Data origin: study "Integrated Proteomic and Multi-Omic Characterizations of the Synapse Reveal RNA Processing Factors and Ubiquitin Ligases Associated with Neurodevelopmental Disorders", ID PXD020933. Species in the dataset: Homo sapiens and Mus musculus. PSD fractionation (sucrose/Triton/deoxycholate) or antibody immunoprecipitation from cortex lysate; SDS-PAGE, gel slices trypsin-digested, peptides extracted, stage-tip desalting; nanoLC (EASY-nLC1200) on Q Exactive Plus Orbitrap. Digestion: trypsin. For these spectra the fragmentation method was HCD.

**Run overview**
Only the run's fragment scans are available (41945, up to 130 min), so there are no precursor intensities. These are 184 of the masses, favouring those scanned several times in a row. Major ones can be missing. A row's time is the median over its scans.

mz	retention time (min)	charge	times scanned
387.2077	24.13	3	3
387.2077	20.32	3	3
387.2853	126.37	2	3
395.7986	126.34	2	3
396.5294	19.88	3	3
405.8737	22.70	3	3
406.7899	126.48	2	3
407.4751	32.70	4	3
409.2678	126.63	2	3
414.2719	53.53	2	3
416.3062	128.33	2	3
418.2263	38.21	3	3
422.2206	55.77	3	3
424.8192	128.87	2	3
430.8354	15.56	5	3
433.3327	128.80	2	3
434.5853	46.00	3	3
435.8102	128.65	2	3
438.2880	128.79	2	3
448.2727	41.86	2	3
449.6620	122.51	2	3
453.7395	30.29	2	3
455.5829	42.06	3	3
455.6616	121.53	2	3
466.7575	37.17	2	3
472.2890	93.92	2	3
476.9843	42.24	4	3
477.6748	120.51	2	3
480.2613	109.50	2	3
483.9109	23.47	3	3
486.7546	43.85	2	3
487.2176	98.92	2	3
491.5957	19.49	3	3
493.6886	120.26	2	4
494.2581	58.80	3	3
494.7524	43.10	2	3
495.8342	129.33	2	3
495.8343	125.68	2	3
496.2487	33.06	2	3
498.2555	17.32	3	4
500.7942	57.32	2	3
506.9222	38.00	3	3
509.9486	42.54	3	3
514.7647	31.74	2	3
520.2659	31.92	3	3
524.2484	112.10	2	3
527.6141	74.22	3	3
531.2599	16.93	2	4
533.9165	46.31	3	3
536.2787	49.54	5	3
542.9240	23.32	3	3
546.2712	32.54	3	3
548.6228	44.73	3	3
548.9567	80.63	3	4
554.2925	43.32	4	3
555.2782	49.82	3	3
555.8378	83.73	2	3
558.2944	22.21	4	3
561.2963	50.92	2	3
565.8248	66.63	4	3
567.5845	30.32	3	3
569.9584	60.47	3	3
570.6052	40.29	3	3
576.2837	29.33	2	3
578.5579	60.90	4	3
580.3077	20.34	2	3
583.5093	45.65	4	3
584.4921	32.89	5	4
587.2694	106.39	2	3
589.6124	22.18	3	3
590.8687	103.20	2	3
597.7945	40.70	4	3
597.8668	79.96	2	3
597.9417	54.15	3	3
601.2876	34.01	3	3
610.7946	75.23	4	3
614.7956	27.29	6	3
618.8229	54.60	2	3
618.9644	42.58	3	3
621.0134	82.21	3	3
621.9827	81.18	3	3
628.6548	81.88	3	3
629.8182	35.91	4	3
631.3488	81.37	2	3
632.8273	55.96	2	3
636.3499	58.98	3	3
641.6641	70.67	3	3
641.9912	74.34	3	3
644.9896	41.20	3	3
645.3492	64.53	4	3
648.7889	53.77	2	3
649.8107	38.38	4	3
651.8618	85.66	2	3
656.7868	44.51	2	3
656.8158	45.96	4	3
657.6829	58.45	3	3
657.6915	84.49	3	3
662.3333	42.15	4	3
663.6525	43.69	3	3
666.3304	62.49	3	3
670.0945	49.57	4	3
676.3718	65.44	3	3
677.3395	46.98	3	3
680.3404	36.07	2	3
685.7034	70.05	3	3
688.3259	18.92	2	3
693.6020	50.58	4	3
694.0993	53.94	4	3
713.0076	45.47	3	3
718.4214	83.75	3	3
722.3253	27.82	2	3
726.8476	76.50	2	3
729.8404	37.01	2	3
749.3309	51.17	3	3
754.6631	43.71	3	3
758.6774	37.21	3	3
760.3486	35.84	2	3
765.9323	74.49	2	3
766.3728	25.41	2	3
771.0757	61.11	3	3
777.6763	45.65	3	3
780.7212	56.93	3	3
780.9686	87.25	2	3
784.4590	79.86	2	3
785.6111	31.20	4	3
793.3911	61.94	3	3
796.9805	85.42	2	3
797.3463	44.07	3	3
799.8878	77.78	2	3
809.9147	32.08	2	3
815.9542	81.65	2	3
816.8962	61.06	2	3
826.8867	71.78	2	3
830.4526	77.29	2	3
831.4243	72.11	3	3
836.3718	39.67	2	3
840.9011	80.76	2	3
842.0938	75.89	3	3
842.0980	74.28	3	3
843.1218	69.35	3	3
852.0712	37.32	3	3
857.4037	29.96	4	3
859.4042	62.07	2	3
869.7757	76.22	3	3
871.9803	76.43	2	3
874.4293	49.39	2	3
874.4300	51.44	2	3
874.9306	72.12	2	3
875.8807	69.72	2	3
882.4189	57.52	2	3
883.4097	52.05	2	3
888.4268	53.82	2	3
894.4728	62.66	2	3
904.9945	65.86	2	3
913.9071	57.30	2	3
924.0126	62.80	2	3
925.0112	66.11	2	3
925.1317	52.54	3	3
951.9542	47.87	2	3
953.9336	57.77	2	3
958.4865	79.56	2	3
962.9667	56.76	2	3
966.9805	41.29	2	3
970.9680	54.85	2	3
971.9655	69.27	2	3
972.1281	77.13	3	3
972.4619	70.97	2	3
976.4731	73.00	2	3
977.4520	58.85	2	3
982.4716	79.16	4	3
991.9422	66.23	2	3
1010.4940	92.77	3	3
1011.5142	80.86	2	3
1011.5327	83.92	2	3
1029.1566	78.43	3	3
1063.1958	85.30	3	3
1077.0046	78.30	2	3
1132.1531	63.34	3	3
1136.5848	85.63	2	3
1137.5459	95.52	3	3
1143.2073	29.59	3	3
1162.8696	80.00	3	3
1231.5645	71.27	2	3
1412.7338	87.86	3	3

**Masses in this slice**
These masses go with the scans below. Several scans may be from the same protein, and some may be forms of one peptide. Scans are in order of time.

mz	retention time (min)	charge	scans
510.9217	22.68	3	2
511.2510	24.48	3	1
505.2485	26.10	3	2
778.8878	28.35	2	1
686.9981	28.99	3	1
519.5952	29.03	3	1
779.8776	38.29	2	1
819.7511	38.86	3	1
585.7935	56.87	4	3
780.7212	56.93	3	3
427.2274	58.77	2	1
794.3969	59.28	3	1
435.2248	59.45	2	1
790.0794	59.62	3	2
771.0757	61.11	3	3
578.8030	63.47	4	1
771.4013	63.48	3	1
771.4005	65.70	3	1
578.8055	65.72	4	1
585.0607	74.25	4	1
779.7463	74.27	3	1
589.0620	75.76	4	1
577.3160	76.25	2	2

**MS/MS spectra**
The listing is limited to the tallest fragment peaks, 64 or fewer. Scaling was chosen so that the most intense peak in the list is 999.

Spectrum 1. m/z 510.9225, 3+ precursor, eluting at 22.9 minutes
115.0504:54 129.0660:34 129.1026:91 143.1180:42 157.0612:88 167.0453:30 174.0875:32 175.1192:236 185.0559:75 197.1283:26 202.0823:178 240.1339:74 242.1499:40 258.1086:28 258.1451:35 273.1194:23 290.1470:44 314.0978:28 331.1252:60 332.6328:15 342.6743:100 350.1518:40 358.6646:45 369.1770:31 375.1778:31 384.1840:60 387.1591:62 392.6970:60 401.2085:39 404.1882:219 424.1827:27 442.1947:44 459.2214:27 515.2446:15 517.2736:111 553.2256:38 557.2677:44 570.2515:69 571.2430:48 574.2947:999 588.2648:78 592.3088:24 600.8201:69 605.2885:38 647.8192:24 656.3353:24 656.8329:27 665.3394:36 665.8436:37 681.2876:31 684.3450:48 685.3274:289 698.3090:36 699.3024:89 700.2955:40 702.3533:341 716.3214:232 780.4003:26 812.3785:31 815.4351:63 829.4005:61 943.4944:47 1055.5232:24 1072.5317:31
Fragment assignments: y1 = 175.1192 | y2 = 290.1470 | y3 = 404.1882 | y4 = 517.2736 | y5 = 574.2947 | y6 = 702.3533 | y7 = 815.4351 | y8 = 943.4944 | y9 = 1072.5317 | y10(2+) = 600.8201 | y11(2+) = 665.3394 | b2 = 202.0823 | b3 = 331.1252 | b4 = 459.2214 | b5 = 588.2648 | b6 = 716.3214 | b6(2+) = 358.6646 | b7 = 829.4005 | y2-NH3 = 273.1194 | y3-NH3 = 387.1591 | y5-NH3 = 557.2677 | y6-H2O = 684.3450 | y6-NH3 = 685.3274 | y6-H2O(2+) = 342.6743 | y10-NH3(2+) = 592.3088 | y11-H2O(2+) = 656.3353 | y11-NH3(2+) = 656.8329 | b2-NH3 = 185.0559 | b3-NH3 = 314.0978 | b4-NH3 = 442.1947 | b5-H2O = 570.2515 | b6-H2O = 698.3090 | b6-NH3(2+) = 350.1518 | b7-NH3 = 812.3785 | a2 = 174.0875 | internal-EK-H2O = 240.1339 | internal-QL = 242.1499 | internal-EQ = 258.1086 | internal-EK = 258.1451 | internal-EKEQ = 515.2446 | y11(2+) 13C = 665.8436
Sequence: SNEKEQLQGLNDR
ID confidence: secure, 99%

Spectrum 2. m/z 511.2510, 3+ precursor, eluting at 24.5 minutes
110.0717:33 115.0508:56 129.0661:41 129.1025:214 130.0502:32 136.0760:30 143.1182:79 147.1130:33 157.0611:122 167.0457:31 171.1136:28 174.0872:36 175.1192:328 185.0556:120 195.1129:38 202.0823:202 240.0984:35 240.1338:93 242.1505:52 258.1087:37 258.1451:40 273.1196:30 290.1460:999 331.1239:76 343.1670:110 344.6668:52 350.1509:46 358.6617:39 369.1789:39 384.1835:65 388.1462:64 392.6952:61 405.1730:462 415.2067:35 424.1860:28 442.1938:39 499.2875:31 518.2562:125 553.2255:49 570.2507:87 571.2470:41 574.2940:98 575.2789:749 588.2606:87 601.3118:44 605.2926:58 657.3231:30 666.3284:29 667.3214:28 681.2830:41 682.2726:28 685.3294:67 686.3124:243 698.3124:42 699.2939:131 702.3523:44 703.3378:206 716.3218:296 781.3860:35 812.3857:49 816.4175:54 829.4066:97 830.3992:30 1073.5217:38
Relative to scan 1, this peptide measures about 0.99 Da heavier. The peaks in common include that scan's b2, b3, b5, b6, b6(2+), b7, y1 and y2. Moved by the same mass: that scan's y3 to 405.1730, y4 to 518.2562, y5 to 575.2789, y6 to 703.3378, y7 to 816.4175.
Fragment assignments: y1 = 175.1192 | y2 = 290.1460 | y3 = 405.1730 | y4 = 518.2562 | y5 = 575.2789 | y6 = 703.3378 | y7 = 816.4175 | y9 = 1073.5217 | y10(2+) = 601.3118 | b2 = 202.0823 | b3 = 331.1239 | b5 = 588.2606 | b6 = 716.3218 | b6(2+) = 358.6617 | b7 = 829.4066 | b7(2+) = 415.2067 | y2-NH3 = 273.1196 | y3-NH3 = 388.1462 | y6-H2O = 685.3294 | y6-NH3 = 686.3124 | y6-H2O(2+) = 343.1670 | y11-NH3(2+) = 657.3231 | b2-NH3 = 185.0556 | b4-NH3 = 442.1938 | b5-H2O = 570.2507 | b6-H2O = 698.3124 | b6-NH3 = 699.2939 | b6-NH3(2+) = 350.1509 | b7-NH3 = 812.3857 | a2 = 174.0872 | internal-GL-CO = 143.1182 | internal-GL = 171.1136 | internal-EQ-H2O = 240.0984 | internal-EK-H2O = 240.1338 | internal-QL = 242.1505 | internal-EQ = 258.1087 | internal-EK = 258.1451 | internal-KEQL = 499.2875
Sequence: SNEKEQLQGLN(+0.98)DR
ID confidence: secure, 99%

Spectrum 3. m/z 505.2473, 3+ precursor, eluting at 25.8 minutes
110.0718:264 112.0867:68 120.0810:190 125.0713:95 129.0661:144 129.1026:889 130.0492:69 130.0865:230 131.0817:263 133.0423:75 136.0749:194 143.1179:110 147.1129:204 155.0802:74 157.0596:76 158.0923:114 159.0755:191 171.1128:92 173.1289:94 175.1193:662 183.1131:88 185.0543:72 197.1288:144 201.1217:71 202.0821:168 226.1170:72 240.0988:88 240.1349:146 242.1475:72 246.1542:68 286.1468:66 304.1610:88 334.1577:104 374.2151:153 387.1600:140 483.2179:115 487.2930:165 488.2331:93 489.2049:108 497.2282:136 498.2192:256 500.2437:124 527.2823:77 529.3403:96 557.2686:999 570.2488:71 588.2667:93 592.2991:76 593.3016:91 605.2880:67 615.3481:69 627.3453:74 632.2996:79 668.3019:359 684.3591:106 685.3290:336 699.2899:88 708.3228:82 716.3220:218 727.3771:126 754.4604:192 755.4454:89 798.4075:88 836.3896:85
Compared with scan 1, the neutral mass is about 17.03 Da lighter. The peaks in common include scan 1's b2, b5, b6 and y1. Shifted by that mass: that scan's y3 to 387.1600, y4 to 500.2437, y5 to 557.2686, y6 to 685.3290, y7 to 798.4075.
Fragment assignments: y1 = 175.1193 | y3 = 387.1600 | y4 = 500.2437 | y5 = 557.2686 | y6 = 685.3290 | y7 = 798.4075 | y10(2+) = 592.2991 | b2 = 202.0821 | b5 = 588.2667 | b6 = 716.3220 | y1-NH3 = 158.0923 | y4-NH3 = 483.2179 | y6-NH3 = 668.3019 | y6-H2O(2+) = 334.1577 | b2-NH3 = 185.0543 | b5-H2O = 570.2488 | b6-NH3 = 699.2899 | Imm-R-NH3 = 112.0867
Sequence: SNEKEQLQGLN(-17.03)DR
ID confidence: favoured, 70%

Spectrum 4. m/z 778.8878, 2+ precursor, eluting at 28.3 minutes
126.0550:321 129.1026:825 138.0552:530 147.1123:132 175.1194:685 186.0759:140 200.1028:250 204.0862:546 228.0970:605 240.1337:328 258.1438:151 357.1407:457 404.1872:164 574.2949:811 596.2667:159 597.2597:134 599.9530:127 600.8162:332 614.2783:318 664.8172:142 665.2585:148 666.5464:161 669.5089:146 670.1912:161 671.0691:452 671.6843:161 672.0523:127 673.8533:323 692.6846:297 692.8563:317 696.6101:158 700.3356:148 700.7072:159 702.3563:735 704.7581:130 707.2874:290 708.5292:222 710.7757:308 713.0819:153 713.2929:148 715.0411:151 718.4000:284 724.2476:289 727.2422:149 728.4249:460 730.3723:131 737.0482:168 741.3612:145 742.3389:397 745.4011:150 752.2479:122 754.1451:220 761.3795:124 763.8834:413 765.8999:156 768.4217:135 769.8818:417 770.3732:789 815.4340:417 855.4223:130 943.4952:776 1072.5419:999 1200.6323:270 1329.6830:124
Relative to scan 1, this peptide measures about 26.02 Da heavier. Recurring here: that scan's y1, y3, y5, y6, y7, y8, y9 and y10(2+). Shifted by that mass: scan 1's b2 to 228.0970, b3 to 357.1407, b5 to 614.2783, b6 to 742.3389, b7 to 855.4223.
Fragment assignments: y1 = 175.1194 | y3 = 404.1872 | y5 = 574.2949 | y6 = 702.3563 | y7 = 815.4340 | y8 = 943.4952 | y9 = 1072.5419 | y10 = 1200.6323 | y10(2+) = 600.8162 | y11 = 1329.6830 | b2 = 228.0970 | b3 = 357.1407 | b5 = 614.2783 | b6 = 742.3389 | b7 = 855.4223 | b5-H2O = 596.2667 | b5-NH3 = 597.2597 | a2 = 200.1028 | precursor-H2O(2+) = 769.8818 | precursor-NH3(2+) = 770.3732 | internal-EK-H2O = 240.1337 | internal-EK = 258.1438
Sequence: (+26.02)-SNEKEQLQGLNDR
ID confidence: probable, 85%

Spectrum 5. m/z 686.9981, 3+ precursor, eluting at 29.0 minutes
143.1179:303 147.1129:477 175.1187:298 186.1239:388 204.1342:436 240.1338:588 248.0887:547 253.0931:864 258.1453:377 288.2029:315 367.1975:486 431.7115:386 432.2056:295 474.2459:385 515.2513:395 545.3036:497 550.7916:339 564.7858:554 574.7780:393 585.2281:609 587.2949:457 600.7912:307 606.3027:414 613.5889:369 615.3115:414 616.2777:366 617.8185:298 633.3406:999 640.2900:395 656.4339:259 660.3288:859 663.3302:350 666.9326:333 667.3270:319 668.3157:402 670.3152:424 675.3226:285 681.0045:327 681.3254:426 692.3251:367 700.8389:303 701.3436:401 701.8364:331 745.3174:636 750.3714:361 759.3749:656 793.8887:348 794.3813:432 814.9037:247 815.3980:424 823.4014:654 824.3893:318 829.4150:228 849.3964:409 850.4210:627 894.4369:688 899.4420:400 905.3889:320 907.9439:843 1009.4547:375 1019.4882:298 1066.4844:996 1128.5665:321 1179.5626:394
Fragment assignments: y1 = 175.1187 | y2 = 288.2029 | y4 = 545.3036 | y5 = 660.3288 | y6 = 823.4014 | y7 = 894.4369 | y8 = 1009.4547 | y9 = 1066.4844 | y10 = 1179.5626 | b2 = 258.1453 | b6 = 681.3254 | b2-H2O = 240.1338 | b6-H2O = 663.3302 | b8-H2O(2+) = 431.7115 | b8-NH3(2+) = 432.2056 | b11-NH3(2+) = 574.7780 | precursor-H2O(3+) = 681.0045
Sequence: Q(+0.98)KQASHAQLGDAYDQEIR
ID confidence: uncertain, 50%
Other possibilities: QKQ(+0.98)ASHAQLGDAYDQEIR - outside chance, 20%; QKQASHAQ(+0.98)LGDAYDQEIR - outside chance, 20%; QKQASHAQLGDAYDQEIR selected as M+1 - outside chance, 5%

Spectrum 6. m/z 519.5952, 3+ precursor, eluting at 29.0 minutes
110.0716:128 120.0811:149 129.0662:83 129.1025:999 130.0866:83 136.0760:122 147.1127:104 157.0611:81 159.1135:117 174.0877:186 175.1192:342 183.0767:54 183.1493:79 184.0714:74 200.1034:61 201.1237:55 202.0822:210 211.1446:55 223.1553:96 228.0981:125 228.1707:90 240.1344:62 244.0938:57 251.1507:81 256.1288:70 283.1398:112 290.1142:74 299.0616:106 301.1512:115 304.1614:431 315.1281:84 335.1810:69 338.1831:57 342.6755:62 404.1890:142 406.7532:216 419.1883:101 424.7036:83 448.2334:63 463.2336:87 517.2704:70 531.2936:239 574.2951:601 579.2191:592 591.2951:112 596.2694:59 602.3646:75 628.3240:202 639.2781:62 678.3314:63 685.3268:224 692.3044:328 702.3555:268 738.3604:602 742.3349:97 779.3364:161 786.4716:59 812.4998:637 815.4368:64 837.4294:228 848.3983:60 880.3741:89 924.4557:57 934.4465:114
The same neutral mass as scan 4, in a different charge state. Recurring here: scan 4's b2, b6, y1, y3, y5, y6 and y7.
Fragment assignments: y1 = 175.1192 | y3 = 404.1890 | y4 = 517.2704 | y5 = 574.2951 | y6 = 702.3555 | y7 = 815.4368 | b2 = 228.0981 | b6 = 742.3349 | y6-NH3 = 685.3268 | y6-H2O(2+) = 342.6755 | b5-H2O = 596.2694 | a2 = 200.1034
Sequence: (+26.02)-SNEKEQLQGLNDR
ID confidence: favoured, 65%

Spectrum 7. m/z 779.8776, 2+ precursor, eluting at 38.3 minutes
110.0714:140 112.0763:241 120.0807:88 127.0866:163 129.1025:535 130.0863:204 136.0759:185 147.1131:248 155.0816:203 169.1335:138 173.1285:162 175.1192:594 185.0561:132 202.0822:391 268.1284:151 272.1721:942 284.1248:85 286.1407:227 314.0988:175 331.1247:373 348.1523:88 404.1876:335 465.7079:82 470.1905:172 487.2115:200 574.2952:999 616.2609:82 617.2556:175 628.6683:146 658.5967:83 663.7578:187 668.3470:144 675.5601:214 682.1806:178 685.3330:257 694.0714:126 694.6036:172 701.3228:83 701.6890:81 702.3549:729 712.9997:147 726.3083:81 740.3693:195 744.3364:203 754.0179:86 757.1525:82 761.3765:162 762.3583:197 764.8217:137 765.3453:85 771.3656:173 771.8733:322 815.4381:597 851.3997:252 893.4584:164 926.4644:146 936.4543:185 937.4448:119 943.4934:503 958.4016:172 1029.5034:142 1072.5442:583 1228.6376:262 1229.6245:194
Against scan 1, this peptide measures about 27.99 Da heavier. Recurring here: scan 1's b3, y1, y3, y5, y6, y7, y8 and y9. Shifted by that mass: that scan's b4 to 487.2115, b5 to 616.2609.
Fragment assignments: y1 = 175.1192 | y3 = 404.1876 | y5 = 574.2952 | y6 = 702.3549 | y7 = 815.4381 | y8 = 943.4934 | y9 = 1072.5442 | y10 = 1228.6376 | b2 = 202.0822 | b3 = 331.1247 | b4 = 487.2115 | b5 = 616.2609 | y6-NH3 = 685.3330 | y8-NH3 = 926.4644 | b2-NH3 = 185.0561 | b3-NH3 = 314.0988 | b4-NH3 = 470.1905 | b6-H2O = 726.3083 | precursor-NH3(2+) = 771.3656 | internal-EK(+27.99)-H2O = 268.1284 | internal-EK(+27.99) = 286.1407 | precursor-NH3(2+) 13C = 771.8733
Sequence: SNEK(+27.99)EQLQGLNDR
ID confidence: probable, 90%

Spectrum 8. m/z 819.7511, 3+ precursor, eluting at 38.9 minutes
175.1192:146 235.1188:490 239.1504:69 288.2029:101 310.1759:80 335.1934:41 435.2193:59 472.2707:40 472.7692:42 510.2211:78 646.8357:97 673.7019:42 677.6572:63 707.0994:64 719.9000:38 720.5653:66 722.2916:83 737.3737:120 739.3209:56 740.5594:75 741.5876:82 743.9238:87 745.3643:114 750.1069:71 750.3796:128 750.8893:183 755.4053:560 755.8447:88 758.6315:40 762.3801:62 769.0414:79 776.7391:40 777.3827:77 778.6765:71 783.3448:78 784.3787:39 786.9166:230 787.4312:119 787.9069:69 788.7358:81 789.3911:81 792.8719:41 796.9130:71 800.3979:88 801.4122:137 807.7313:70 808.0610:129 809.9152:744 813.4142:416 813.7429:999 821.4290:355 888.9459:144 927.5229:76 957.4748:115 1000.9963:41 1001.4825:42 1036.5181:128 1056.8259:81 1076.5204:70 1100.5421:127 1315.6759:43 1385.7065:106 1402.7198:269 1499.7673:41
Fragment assignments: y1 = 175.1192 | y2 = 288.2029 | y7(2+) = 472.2707 | y10(2+) = 646.8357 | y13(2+) = 789.3911 | y15(2+) = 888.9459 | y16(2+) = 957.4748 | y17(2+) = 1000.9963 | y18(2+) = 1036.5181 | y19(2+) = 1100.5421 | b2-H2O = 239.1504 | b19-NH3(2+) = 1076.5204 | precursor-H2O(3+) = 813.4142 | precursor-NH3(3+) = 813.7429 | y7(2+) 13C = 472.7692
Sequence: QKQASHAQLGDAYDQEIRELR selected as M+1
ID confidence: secure, 99%

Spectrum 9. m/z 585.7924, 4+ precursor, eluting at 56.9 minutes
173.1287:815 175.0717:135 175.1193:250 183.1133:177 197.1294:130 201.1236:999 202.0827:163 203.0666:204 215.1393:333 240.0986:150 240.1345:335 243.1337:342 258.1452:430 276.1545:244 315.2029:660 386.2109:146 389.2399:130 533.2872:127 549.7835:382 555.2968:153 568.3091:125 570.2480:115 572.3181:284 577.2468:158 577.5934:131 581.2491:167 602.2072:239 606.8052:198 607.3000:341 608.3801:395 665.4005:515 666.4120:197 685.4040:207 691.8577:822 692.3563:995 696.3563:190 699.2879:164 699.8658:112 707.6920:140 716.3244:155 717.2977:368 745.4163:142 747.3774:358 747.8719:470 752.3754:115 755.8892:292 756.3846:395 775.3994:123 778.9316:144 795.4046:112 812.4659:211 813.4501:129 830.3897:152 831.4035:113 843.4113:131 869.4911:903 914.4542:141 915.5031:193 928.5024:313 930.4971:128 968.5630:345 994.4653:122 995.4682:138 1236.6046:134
Fragment assignments: y2 = 276.1545 | y3 = 389.2399 | y9(2+) = 549.7835 | y10(2+) = 606.8052 | y12(2+) = 691.8577 | y13(2+) = 755.8892 | b2 = 202.0827 | b7 = 830.3897 | y2-H2O = 258.1452 | y13-NH3(2+) = 747.3774 | b5-H2O = 570.2480 | y12(2+) 13C = 692.3563 | y13(2+) 13C = 756.3846
Sequence: SNEKEQ(+0.98)LQGLNDRFAGYIEK
ID confidence: uncertain, 55%
Other possibilities: SN(+0.98)EKEQLQGLNDRFAGYIEK - outside chance, 25%

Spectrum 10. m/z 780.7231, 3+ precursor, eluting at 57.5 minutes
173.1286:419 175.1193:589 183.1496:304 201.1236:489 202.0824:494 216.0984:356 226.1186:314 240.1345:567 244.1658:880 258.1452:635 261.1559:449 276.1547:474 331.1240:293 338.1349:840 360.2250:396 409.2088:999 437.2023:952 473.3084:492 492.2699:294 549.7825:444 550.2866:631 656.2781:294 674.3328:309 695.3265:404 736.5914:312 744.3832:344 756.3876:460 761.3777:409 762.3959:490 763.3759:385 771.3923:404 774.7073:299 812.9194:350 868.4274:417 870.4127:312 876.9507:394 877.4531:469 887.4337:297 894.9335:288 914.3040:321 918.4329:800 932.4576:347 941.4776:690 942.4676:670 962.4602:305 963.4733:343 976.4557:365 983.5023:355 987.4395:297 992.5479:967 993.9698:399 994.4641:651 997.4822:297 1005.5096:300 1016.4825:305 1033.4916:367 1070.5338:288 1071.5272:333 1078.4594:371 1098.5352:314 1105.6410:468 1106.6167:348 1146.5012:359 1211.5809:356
Relative to scan 2, this peptide measures about 808.42 Da heavier. The peaks in common include that scan's b2 and b3. Shifted by that mass, divided by the ion's charge: that scan's y10(2+) to 1005.5096 (y17(2+) here).
Fragment assignments: y2 = 276.1547 | y8(2+) = 492.2699 | y9(2+) = 549.7825 | y13(2+) = 756.3876 | y14(2+) = 812.9194 | y15(2+) = 876.9507 | y16(2+) = 941.4776 | y17(2+) = 1005.5096 | b2 = 202.0824 | b3 = 331.1240 | b16(2+) = 894.9335 | b17(2+) = 976.4557 | y2-H2O = 258.1452 | y15-NH3(2+) = 868.4274 | y16-H2O(2+) = 932.4576 | precursor-H2O(3+) = 774.7073 | y15(2+) 13C = 877.4531
Sequence: SNEKEQLQGLN(+0.98)DRFAGYIEK
ID confidence: probable, 85%
Other possibilities: SNEKEQLQ(+0.98)GLNDRFAGYIEK - outside chance, 10%

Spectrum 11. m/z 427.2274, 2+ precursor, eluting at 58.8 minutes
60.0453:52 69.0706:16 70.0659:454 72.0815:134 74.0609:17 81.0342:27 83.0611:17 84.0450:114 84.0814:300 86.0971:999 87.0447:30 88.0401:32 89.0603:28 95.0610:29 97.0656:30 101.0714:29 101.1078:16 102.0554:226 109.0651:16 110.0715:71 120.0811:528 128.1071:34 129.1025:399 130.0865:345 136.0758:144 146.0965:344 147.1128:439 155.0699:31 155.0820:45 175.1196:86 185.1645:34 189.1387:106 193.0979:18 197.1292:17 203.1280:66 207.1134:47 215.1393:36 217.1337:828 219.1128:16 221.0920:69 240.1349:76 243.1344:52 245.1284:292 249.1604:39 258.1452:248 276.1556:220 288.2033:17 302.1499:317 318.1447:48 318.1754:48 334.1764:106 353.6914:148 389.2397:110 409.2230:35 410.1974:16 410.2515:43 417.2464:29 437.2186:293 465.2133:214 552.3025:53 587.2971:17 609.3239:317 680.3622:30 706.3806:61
Fragment assignments: y1 = 147.1128 | y2 = 276.1556 | y3 = 389.2397 | y4 = 552.3025 | y5 = 609.3239 | y6 = 680.3622 | b2 = 245.1284 | b3 = 302.1499 | b4 = 465.2133 | y1-H2O = 129.1025 | y1-NH3 = 130.0865 | y2-H2O = 258.1452 | a1 = 146.0965 | a2 = 217.1337 | a4 = 437.2186 | internal-GY-CO = 193.0979 | internal-IE-CO = 215.1393 | internal-GY = 221.0920 | internal-IE = 243.1344 | internal-GYI = 334.1764 | Imm-E-H2O = 84.0450 | Imm-K-NH3 = 84.0814 | Imm-L/I = 86.0971 | Imm-K = 101.1078 | Imm-E = 102.0554 | Imm-F = 120.0811 | Imm-Y = 136.0758
Sequence: (+26.02)-FAGYIEK
ID confidence: probable, 85%

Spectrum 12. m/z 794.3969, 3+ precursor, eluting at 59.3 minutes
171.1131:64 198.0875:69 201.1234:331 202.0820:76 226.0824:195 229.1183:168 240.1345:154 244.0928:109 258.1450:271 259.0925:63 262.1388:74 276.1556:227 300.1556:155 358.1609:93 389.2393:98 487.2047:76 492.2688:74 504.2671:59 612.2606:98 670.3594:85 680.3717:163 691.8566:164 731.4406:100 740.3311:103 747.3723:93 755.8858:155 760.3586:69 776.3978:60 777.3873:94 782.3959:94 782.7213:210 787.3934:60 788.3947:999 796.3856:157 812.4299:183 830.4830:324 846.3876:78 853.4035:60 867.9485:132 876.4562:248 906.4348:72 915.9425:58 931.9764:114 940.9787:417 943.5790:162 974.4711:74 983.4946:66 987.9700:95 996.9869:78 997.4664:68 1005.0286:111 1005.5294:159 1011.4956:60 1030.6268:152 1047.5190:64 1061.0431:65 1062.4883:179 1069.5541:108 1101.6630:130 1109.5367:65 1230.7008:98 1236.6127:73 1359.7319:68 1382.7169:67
Fragment assignments: y2 = 276.1556 | y3 = 389.2393 | y8(2+) = 492.2688 | y12 = 1382.7169 | y12(2+) = 691.8566 | y13(2+) = 755.8858 | y14(2+) = 812.4299 | y15(2+) = 876.4562 | y16(2+) = 940.9787 | y17(2+) = 1005.0286 | y18(2+) = 1069.5541 | b2 = 244.0928 | y2-H2O = 258.1450 | y13-NH3(2+) = 747.3723 | y15-NH3(2+) = 867.9485 | y16-H2O(2+) = 931.9764 | y18-NH3(2+) = 1061.0431 | b2-H2O = 226.0824 | b5-H2O = 612.2606 | b7-H2O = 853.4035 | b16-H2O(2+) = 906.4348 | b17-H2O(2+) = 987.9700 | precursor-H2O(3+) = 788.3947 | internal-GL = 171.1131 | y17(2+) 13C = 1005.5294
Sequence: (+42.01)-SNEKEQLQGLNDRFAGYIEK
ID confidence: probable, 90%

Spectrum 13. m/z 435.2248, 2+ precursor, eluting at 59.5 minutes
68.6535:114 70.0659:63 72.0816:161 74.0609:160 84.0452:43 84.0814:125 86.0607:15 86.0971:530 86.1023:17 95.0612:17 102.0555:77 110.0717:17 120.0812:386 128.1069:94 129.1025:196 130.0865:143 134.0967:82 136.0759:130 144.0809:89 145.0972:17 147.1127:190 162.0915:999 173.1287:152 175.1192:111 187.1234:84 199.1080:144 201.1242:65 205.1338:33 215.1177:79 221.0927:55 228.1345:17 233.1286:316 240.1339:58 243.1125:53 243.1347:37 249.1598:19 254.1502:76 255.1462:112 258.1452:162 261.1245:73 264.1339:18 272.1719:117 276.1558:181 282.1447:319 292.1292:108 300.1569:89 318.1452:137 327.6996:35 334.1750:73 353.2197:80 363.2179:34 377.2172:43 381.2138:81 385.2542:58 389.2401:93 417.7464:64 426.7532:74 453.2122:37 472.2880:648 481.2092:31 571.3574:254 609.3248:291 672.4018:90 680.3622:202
Relative to scan 11, the neutral mass is about 15.99 Da heavier. Recurring here: scan 11's y1, y2, y3, y5 and y6. Shifted by that mass: scan 11's b2 to 261.1245, b3 to 318.1452, b4 to 481.2092.
Fragment assignments: y1 = 147.1127 | y2 = 276.1558 | y3 = 389.2401 | y5 = 609.3248 | y6 = 680.3622 | b2 = 261.1245 | b3 = 318.1452 | b4 = 481.2092 | y1-H2O = 129.1025 | y1-NH3 = 130.0865 | y2-H2O = 258.1452 | b2-H2O = 243.1125 | a1 = 162.0915 | a2 = 233.1286 | a4 = 453.2122 | internal-GY = 221.0927 | internal-IE = 243.1347 | internal-AGY = 292.1292 | internal-GYI = 334.1750 | Imm-E-H2O = 84.0452 | Imm-K-NH3 = 84.0814 | Imm-L/I = 86.0971 | Imm-E = 102.0555 | Imm-F = 120.0812 | Imm-Y = 136.0759
Sequence: (+42.01)-FAGYIEK
ID confidence: probable, 90%

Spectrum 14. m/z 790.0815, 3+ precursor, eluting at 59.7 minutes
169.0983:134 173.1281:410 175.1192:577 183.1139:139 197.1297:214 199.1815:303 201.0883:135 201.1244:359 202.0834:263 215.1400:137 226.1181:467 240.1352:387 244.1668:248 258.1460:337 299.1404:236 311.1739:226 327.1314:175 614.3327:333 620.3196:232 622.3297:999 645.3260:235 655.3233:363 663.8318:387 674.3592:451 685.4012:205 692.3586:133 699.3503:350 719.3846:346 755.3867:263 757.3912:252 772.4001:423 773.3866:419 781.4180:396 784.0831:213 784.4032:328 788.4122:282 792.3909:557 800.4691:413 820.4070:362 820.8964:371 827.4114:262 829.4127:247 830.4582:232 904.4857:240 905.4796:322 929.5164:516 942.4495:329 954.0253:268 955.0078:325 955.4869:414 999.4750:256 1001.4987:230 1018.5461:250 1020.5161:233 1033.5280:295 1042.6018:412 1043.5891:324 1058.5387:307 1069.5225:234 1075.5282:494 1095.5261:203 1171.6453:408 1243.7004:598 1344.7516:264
Fragment assignments: y1 = 175.1192 | y7 = 800.4691 | y8 = 929.5164 | y9 = 1042.6018 | y10 = 1171.6453 | b5 = 699.3503 | b6 = 827.4114 | b7 = 955.4869 | b8 = 1069.5225 | b10(2+) = 663.8318 | b13(2+) = 820.4070 | b10-NH3(2+) = 655.3233 | precursor-H2O(3+) = 784.0831 | precursor-NH3(3+) = 784.4032
Sequence: VH(+57.02)YLEQQNKEIEAEIQALR
ID confidence: uncertain, 45%
Other possibilities: (+57.02)-VHYLEQQNKEIEAEIQALR - outside chance, 25%

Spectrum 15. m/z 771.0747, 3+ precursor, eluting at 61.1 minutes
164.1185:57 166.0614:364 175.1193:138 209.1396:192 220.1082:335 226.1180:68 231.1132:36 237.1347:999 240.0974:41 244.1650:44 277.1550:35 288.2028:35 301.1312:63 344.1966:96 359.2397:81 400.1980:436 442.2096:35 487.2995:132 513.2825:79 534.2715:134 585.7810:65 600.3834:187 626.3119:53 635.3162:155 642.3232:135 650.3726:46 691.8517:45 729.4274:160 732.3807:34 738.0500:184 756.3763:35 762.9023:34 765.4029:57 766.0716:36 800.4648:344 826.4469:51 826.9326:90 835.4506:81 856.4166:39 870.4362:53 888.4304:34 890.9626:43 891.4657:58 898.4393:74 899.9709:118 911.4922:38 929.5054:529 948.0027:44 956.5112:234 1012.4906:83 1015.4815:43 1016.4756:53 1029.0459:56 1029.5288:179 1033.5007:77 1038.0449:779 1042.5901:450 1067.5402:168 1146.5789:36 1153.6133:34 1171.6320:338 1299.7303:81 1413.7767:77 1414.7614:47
Fragment assignments: y1 = 175.1193 | y2 = 288.2028 | y3 = 359.2397 | y4 = 487.2995 | y5 = 600.3834 | y6 = 729.4274 | y7 = 800.4648 | y8 = 929.5054 | y9 = 1042.5901 | y10 = 1171.6320 | y11 = 1299.7303 | y11(2+) = 650.3726 | y12 = 1413.7767 | y14(2+) = 835.4506 | y15(2+) = 899.9709 | y16(2+) = 956.5112 | y17(2+) = 1038.0449 | y18(3+) = 738.0500 | b2 = 237.1347 | b3 = 400.1980 | b4 = 513.2825 | b5 = 642.3232 | b7 = 898.4393 | b8 = 1012.4906 | b10(2+) = 635.3162 | b11(2+) = 691.8517 | b12(2+) = 756.3763 | b14(2+) = 856.4166 | y8-H2O = 911.4922 | y10-H2O = 1153.6133 | y13-NH3(2+) = 762.9023 | y14-H2O(2+) = 826.4469 | y14-NH3(2+) = 826.9326 | y15-H2O(2+) = 890.9626 | y15-NH3(2+) = 891.4657 | y16-NH3(2+) = 948.0027 | y17-H2O(2+) = 1029.0459 | y17-NH3(2+) = 1029.5288 | b10-H2O(2+) = 626.3119 | a2 = 209.1396 | precursor-NH3(3+) = 765.4029 | internal-YL = 277.1550 | internal-HY = 301.1312
Sequence: VHYLEQQNKEIEAEIQALR
ID confidence: secure, 99%

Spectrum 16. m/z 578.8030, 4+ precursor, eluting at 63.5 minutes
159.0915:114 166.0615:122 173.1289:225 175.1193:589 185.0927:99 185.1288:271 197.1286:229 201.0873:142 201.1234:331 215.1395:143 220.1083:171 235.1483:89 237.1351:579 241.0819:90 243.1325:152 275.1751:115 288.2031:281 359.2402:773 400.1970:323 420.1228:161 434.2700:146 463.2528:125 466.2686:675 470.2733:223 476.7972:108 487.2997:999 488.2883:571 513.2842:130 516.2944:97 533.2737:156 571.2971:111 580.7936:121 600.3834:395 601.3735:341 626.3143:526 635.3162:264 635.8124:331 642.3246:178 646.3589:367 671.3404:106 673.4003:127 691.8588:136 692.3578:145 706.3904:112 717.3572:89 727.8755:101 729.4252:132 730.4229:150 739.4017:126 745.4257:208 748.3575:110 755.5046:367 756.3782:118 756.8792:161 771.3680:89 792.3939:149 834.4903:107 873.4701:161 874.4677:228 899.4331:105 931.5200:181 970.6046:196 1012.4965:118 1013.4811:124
Compared with scan 15, the neutral mass is about 0.98 Da heavier. Shared peaks include that scan's b4, b5, y1, y2, y3, y4, y5 and y6. Moved by the same mass, divided by the ion's charge: scan 15's b7 to 899.4331, b8 to 1013.4811, b10(2+) to 635.8124, b11(2+) to 692.3578, b12(2+) to 756.8792.
Fragment assignments: y1 = 175.1193 | y2 = 288.2031 | y3 = 359.2402 | y4 = 487.2997 | y5 = 600.3834 | y6 = 729.4252 | b2 = 237.1351 | b3 = 400.1970 | b4 = 513.2842 | b5 = 642.3246 | b6 = 771.3680 | b7 = 899.4331 | b8 = 1013.4811 | b10(2+) = 635.8124 | b11(2+) = 692.3578 | b12(2+) = 756.8792 | b13(2+) = 792.3939 | y4-NH3 = 470.2733 | b12-NH3(2+) = 748.3575 | internal-AL = 185.1288 | internal-EA = 201.0873 | internal-LE-CO = 215.1395 | internal-LE = 243.1325
Sequence: VHYLEQ(+0.98)QNKEIEAEIQALR
ID confidence: probable, 90%
Other possibilities: VHYLEQQ(+0.98)NKEIEAEIQALR - outside chance, 5%

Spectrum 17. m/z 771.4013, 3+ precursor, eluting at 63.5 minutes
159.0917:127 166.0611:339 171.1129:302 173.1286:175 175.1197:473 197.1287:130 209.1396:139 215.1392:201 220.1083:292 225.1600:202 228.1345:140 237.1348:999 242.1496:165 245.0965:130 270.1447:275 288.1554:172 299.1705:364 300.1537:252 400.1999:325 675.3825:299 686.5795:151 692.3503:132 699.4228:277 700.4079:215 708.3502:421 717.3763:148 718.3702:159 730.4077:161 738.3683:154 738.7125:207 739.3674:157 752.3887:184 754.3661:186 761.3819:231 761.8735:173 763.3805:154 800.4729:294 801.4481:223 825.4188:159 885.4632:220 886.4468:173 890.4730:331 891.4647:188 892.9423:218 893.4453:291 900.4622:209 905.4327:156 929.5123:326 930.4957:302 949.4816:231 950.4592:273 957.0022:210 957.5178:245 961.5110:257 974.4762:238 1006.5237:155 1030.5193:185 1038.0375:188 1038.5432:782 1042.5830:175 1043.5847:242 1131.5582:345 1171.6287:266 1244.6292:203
Fragment assignments: y1 = 175.1197 | y7 = 800.4729 | y8 = 929.5123 | y9 = 1042.5830 | y10 = 1171.6287 | y15(2+) = 900.4622 | y16(2+) = 957.0022 | y17(2+) = 1038.5432 | b2 = 237.1348 | b3 = 400.1999 | b11(2+) = 692.3503 | y15-H2O(2+) = 891.4647 | a2 = 209.1396
Sequence: VHYLEQQN(+0.98)KEIEAEIQALR
ID confidence: uncertain, 45%
Other possibilities: VHYLEQQ(+0.98)NKEIEAEIQALR - outside chance, 20%; VHYLEQ(+0.98)QNKEIEAEIQALR - outside chance, 15%; VHYLEQQNKEIEAEIQ(+0.98)ALR - outside chance, 10%

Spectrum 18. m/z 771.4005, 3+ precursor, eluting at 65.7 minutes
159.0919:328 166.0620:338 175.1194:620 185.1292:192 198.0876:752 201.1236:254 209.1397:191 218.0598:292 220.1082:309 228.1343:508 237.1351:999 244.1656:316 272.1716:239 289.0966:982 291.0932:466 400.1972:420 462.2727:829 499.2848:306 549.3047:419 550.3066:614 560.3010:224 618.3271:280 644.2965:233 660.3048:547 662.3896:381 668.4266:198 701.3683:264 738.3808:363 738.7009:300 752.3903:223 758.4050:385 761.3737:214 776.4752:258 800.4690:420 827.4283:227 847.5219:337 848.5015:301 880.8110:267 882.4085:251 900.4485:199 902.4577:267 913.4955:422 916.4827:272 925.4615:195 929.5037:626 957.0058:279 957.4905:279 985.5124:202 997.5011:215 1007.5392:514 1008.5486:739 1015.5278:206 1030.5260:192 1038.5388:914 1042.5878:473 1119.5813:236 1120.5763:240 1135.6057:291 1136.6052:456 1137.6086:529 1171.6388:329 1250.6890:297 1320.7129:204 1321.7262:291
Fragment assignments: y1 = 175.1194 | y7 = 800.4690 | y8 = 929.5037 | y9 = 1042.5878 | y10 = 1171.6388 | y15(2+) = 900.4485 | y16(2+) = 957.0058 | y17(2+) = 1038.5388 | y18(3+) = 738.3808 | b2 = 237.1351 | b3 = 400.1972 | y14-NH3(2+) = 827.4283 | a2 = 209.1397
Sequence: VHYLEQQN(+0.98)KEIEAEIQALR
ID confidence: uncertain, 40%
Other possibilities: VHYLEQQ(+0.98)NKEIEAEIQALR - outside chance, 25%; VHYLEQ(+0.98)QNKEIEAEIQALR - outside chance, 20%

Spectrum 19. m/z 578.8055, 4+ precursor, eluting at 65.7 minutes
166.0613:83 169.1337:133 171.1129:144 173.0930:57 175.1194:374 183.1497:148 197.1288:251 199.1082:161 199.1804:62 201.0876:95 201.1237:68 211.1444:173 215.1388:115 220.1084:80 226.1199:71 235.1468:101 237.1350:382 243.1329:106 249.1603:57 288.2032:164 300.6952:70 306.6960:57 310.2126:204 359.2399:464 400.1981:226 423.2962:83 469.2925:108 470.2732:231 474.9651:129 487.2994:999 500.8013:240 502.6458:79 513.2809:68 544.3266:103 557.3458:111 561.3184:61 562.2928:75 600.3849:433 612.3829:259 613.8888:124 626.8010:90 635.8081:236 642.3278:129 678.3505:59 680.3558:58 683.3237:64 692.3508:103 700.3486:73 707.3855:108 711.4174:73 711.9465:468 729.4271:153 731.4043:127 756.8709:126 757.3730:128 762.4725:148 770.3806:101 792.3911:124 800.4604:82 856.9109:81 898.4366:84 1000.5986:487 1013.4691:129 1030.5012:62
The same precursor as scan 16, but 2 min later. A modification may sit on another residue here, which would move the fragments between the two sites. The peaks in common include that scan's b12(2+), b13(2+), y1, y2, y3, y4, y5 and y6.
Fragment assignments: y1 = 175.1194 | y2 = 288.2032 | y3 = 359.2399 | y4 = 487.2994 | y5 = 600.3849 | y5(2+) = 300.6952 | y6 = 729.4271 | y7 = 800.4604 | b2 = 237.1350 | b3 = 400.1981 | b4 = 513.2809 | b5 = 642.3278 | b6 = 770.3806 | b7 = 898.4366 | b8 = 1013.4691 | b10(2+) = 635.8081 | b11(2+) = 692.3508 | b12(2+) = 756.8709 | b13(2+) = 792.3911 | b14(2+) = 856.9109 | y4-NH3 = 470.2732 | y6-H2O = 711.4174 | b10-H2O(2+) = 626.8010 | internal-EA-CO = 173.0930 | internal-EA = 201.0876 | internal-LE-CO = 215.1388 | internal-LE = 243.1329 | b12(2+) 13C = 757.3730
Sequence: VHYLEQQN(+0.98)KEIEAEIQALR
ID confidence: favoured, 75%
Other possibilities: VHYLEQQ(+0.98)NKEIEAEIQALR - outside chance, 20%

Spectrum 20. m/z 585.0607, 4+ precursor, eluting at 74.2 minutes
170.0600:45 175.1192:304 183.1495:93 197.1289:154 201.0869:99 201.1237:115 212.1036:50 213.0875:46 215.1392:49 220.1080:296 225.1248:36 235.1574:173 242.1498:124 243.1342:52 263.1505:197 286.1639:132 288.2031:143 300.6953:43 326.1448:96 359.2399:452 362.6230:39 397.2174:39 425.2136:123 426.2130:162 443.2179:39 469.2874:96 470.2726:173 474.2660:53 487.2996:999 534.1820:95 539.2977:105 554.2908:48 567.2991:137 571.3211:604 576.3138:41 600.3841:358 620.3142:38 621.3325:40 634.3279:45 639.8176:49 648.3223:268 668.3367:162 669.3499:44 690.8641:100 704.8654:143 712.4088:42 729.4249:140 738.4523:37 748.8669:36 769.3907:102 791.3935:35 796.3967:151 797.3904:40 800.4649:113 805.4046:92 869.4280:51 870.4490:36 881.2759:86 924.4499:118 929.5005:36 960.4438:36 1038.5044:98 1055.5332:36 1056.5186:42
Compared with scan 15, the neutral mass is about 26.01 Da heavier. Recurring here: scan 15's y1, y2, y3, y4, y5, y6, y7 and y8. Moved by the same mass: scan 15's b2 to 263.1505, b3 to 426.2130, b4 to 539.2977, b5 to 668.3367, b7 to 924.4499.
Fragment assignments: y1 = 175.1192 | y2 = 288.2031 | y3 = 359.2399 | y4 = 487.2996 | y5 = 600.3841 | y5(2+) = 300.6953 | y6 = 729.4249 | y7 = 800.4649 | y8 = 929.5005 | b2 = 263.1505 | b3 = 426.2130 | b4 = 539.2977 | b5 = 668.3367 | b6 = 796.3967 | b7 = 924.4499 | b8 = 1038.5044 | b10(2+) = 648.3223 | b11(2+) = 704.8654 | b12(2+) = 769.3907 | b14(2+) = 869.4280 | y4-H2O = 469.2874 | y4-NH3 = 470.2726 | a2 = 235.1574 | internal-EA = 201.0869 | internal-LE-CO = 215.1392 | internal-LE-H2O = 225.1248 | internal-IQ = 242.1498 | internal-LE = 243.1342
Sequence: (+26.02)-VHYLEQQNKEIEAEIQALR
ID confidence: probable, 85%

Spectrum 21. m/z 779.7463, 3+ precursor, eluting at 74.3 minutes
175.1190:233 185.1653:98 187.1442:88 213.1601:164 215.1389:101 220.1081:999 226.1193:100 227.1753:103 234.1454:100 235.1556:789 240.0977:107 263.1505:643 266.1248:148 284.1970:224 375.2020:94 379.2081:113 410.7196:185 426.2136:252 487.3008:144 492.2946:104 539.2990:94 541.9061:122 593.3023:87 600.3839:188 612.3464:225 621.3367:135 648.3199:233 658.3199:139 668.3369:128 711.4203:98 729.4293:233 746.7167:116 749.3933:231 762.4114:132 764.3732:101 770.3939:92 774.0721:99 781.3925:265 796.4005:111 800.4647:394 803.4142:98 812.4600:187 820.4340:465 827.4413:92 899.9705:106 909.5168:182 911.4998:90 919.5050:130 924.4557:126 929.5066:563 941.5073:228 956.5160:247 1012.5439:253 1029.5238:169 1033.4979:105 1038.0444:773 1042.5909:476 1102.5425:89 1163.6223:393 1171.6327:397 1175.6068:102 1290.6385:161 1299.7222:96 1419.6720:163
The same neutral mass as scan 20, at another charge and at about the same time. Recurring here: that scan's b7, b10(2+), y1, y4, y5, y6, y7 and y8.
Fragment assignments: y1 = 175.1190 | y4 = 487.3008 | y5 = 600.3839 | y6 = 729.4293 | y7 = 800.4647 | y8 = 929.5066 | y9 = 1042.5909 | y10 = 1171.6327 | y11 = 1299.7222 | y15(2+) = 899.9705 | y16(2+) = 956.5160 | y17(2+) = 1038.0444 | b2 = 263.1505 | b3 = 426.2136 | b4 = 539.2990 | b5 = 668.3369 | b6 = 796.4005 | b7 = 924.4557 | b10(2+) = 648.3199 | y6-H2O = 711.4203 | y8-H2O = 911.4998 | y13-H2O(2+) = 762.4114 | y17-NH3(2+) = 1029.5238 | a2 = 235.1556 | precursor-NH3(3+) = 774.0721
Sequence: (+26.02)-VHYLEQQNKEIEAEIQALR
ID confidence: probable, 85%

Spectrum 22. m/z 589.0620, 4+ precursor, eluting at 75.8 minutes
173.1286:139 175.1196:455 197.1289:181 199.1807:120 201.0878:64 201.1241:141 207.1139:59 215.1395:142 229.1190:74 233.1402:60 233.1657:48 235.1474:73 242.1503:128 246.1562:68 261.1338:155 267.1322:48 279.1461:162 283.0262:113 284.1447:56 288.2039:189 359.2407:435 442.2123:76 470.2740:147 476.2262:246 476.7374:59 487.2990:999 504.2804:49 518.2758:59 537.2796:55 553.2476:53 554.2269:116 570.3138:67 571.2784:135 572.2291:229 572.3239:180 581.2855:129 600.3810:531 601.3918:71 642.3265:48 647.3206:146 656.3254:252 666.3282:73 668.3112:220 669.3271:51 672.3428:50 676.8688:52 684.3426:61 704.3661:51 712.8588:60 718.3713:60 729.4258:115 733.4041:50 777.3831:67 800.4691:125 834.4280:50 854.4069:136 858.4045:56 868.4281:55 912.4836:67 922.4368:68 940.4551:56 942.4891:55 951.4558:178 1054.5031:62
Relative to scan 15, the neutral mass is about 42.02 Da heavier. The peaks in common include scan 15's y1, y2, y3, y4, y5, y6 and y7. Shifted by that mass: that scan's b2 to 279.1461, b3 to 442.2123, b5 to 684.3426, b7 to 940.4551, b8 to 1054.5031.
Fragment assignments: y1 = 175.1196 | y2 = 288.2039 | y3 = 359.2407 | y4 = 487.2990 | y5 = 600.3810 | y6 = 729.4258 | y7 = 800.4691 | b2 = 279.1461 | b3 = 442.2123 | b5 = 684.3426 | b7 = 940.4551 | b8 = 1054.5031 | b10(2+) = 656.3254 | b11(2+) = 712.8588 | b12(2+) = 777.3831 | y4-NH3 = 470.2740 | y8-NH3 = 912.4836 | b2-H2O = 261.1338 | b4-H2O = 537.2796 | b5-H2O = 666.3282 | b7-H2O = 922.4368 | b10-H2O(2+) = 647.3206 | b14-H2O(2+) = 868.4281 | internal-EA = 201.0878 | internal-IQ = 242.1503
Sequence: (+42.01)-VHYLEQQNKEIEAEIQALR
ID confidence: probable, 85%

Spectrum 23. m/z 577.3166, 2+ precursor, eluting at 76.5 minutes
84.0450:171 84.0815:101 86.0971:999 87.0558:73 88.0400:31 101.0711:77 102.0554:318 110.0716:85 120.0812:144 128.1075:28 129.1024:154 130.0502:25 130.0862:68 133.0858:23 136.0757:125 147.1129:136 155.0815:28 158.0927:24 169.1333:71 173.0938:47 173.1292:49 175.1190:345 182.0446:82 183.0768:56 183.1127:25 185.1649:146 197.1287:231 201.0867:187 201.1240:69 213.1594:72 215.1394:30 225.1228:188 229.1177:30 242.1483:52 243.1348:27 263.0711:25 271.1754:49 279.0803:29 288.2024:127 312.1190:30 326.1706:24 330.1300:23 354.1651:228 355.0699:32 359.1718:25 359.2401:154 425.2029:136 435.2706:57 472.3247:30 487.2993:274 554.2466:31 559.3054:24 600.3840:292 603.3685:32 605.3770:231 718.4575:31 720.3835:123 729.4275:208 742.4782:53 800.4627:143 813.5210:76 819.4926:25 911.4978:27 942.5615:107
Compared with scan 15, the neutral mass is about 1157.58 Da lighter. The peaks in common include that scan's y1, y2, y3, y4, y5, y6 and y7.
Fragment assignments: y1 = 175.1190 | y2 = 288.2024 | y3 = 359.2401 | y4 = 487.2993 | y5 = 600.3840 | y6 = 729.4275 | y7 = 800.4627 | y8 = 911.4978 | b2 = 243.1348 | b3 = 354.1651 | b4 = 425.2029 | b5 = 554.2466 | y1-NH3 = 158.0927 | y2-NH3 = 271.1754 | b2-H2O = 225.1228 | a1 = 102.0554 | a2 = 215.1394 | a3 = 326.1706 | internal-E(-18.01)A-CO = 155.0815 | internal-AE-CO = 173.0938 | internal-E(-18.01)A = 183.0768 | internal-AE = 201.0867 | internal-IQ = 242.1483 | internal-E(-18.01)AE = 312.1190 | Imm-E-H2O = 84.0450 | Imm-L/I = 86.0971 | Imm-Q = 101.0711
Sequence: EIE(-18.01)AEIQALR
ID confidence: probable, 85%

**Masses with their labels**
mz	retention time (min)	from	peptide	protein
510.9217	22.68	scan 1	SNEKEQLQGLNDR	NEFM
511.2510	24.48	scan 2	SNEKEQLQGLN(+0.98)DR	NEFM
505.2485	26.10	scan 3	SNEKEQLQGLN(-17.03)DR (uncertain)	NEFM, if the peptide is right
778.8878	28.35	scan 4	(+26.02)-SNEKEQLQGLNDR	NEFM
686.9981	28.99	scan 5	Q(+0.98)KQASHAQLGDAYDQEIR (modification uncertain)	NEFM
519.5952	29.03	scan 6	(+26.02)-SNEKEQLQGLNDR (uncertain)	NEFM, if the peptide is right
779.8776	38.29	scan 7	SNEK(+27.99)EQLQGLNDR	NEFM
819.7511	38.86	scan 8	QKQASHAQLGDAYDQEIRELR selected as M+1	NEFM
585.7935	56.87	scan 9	SNEKEQ(+0.98)LQGLNDRFAGYIEK (uncertain)	NEFM, if the peptide is right
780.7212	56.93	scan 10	SNEKEQLQGLN(+0.98)DRFAGYIEK (site uncertain)	NEFM
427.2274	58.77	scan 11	(+26.02)-FAGYIEK	NEFM
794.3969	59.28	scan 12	(+42.01)-SNEKEQLQGLNDRFAGYIEK	NEFM
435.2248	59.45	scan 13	(+42.01)-FAGYIEK	NEFM
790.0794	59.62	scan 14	VH(+57.02)YLEQQNKEIEAEIQALR (only a guess)	NEFM, if the peptide is right
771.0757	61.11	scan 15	VHYLEQQNKEIEAEIQALR	NEFM
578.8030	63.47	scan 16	VHYLEQ(+0.98)QNKEIEAEIQALR (site uncertain)	NEFM
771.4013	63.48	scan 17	VHYLEQQN(+0.98)KEIEAEIQALR (site uncertain)	NEFM
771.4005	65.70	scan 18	VHYLEQQN(+0.98)KEIEAEIQALR (site uncertain)	NEFM
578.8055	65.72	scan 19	VHYLEQQN(+0.98)KEIEAEIQALR (site uncertain)	NEFM
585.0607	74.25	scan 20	(+26.02)-VHYLEQQNKEIEAEIQALR	NEFM
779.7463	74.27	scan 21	(+26.02)-VHYLEQQNKEIEAEIQALR	NEFM
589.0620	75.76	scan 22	(+42.01)-VHYLEQQNKEIEAEIQALR	NEFM
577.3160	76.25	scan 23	EIE(-18.01)AEIQALR	NEFM

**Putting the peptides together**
- Scans 1, 2, 4, 5, 7, 8, 10, 11, 12, 13, 15, 16, 17, 18, 19, 20, 21, 22 and 23: 7 peptides of Neurofilament medium polypeptide (NEFM, P07197). These scans cover residues 99-158 of its 916 residues. Scans 3, 6, 9 and 14 may belong here too.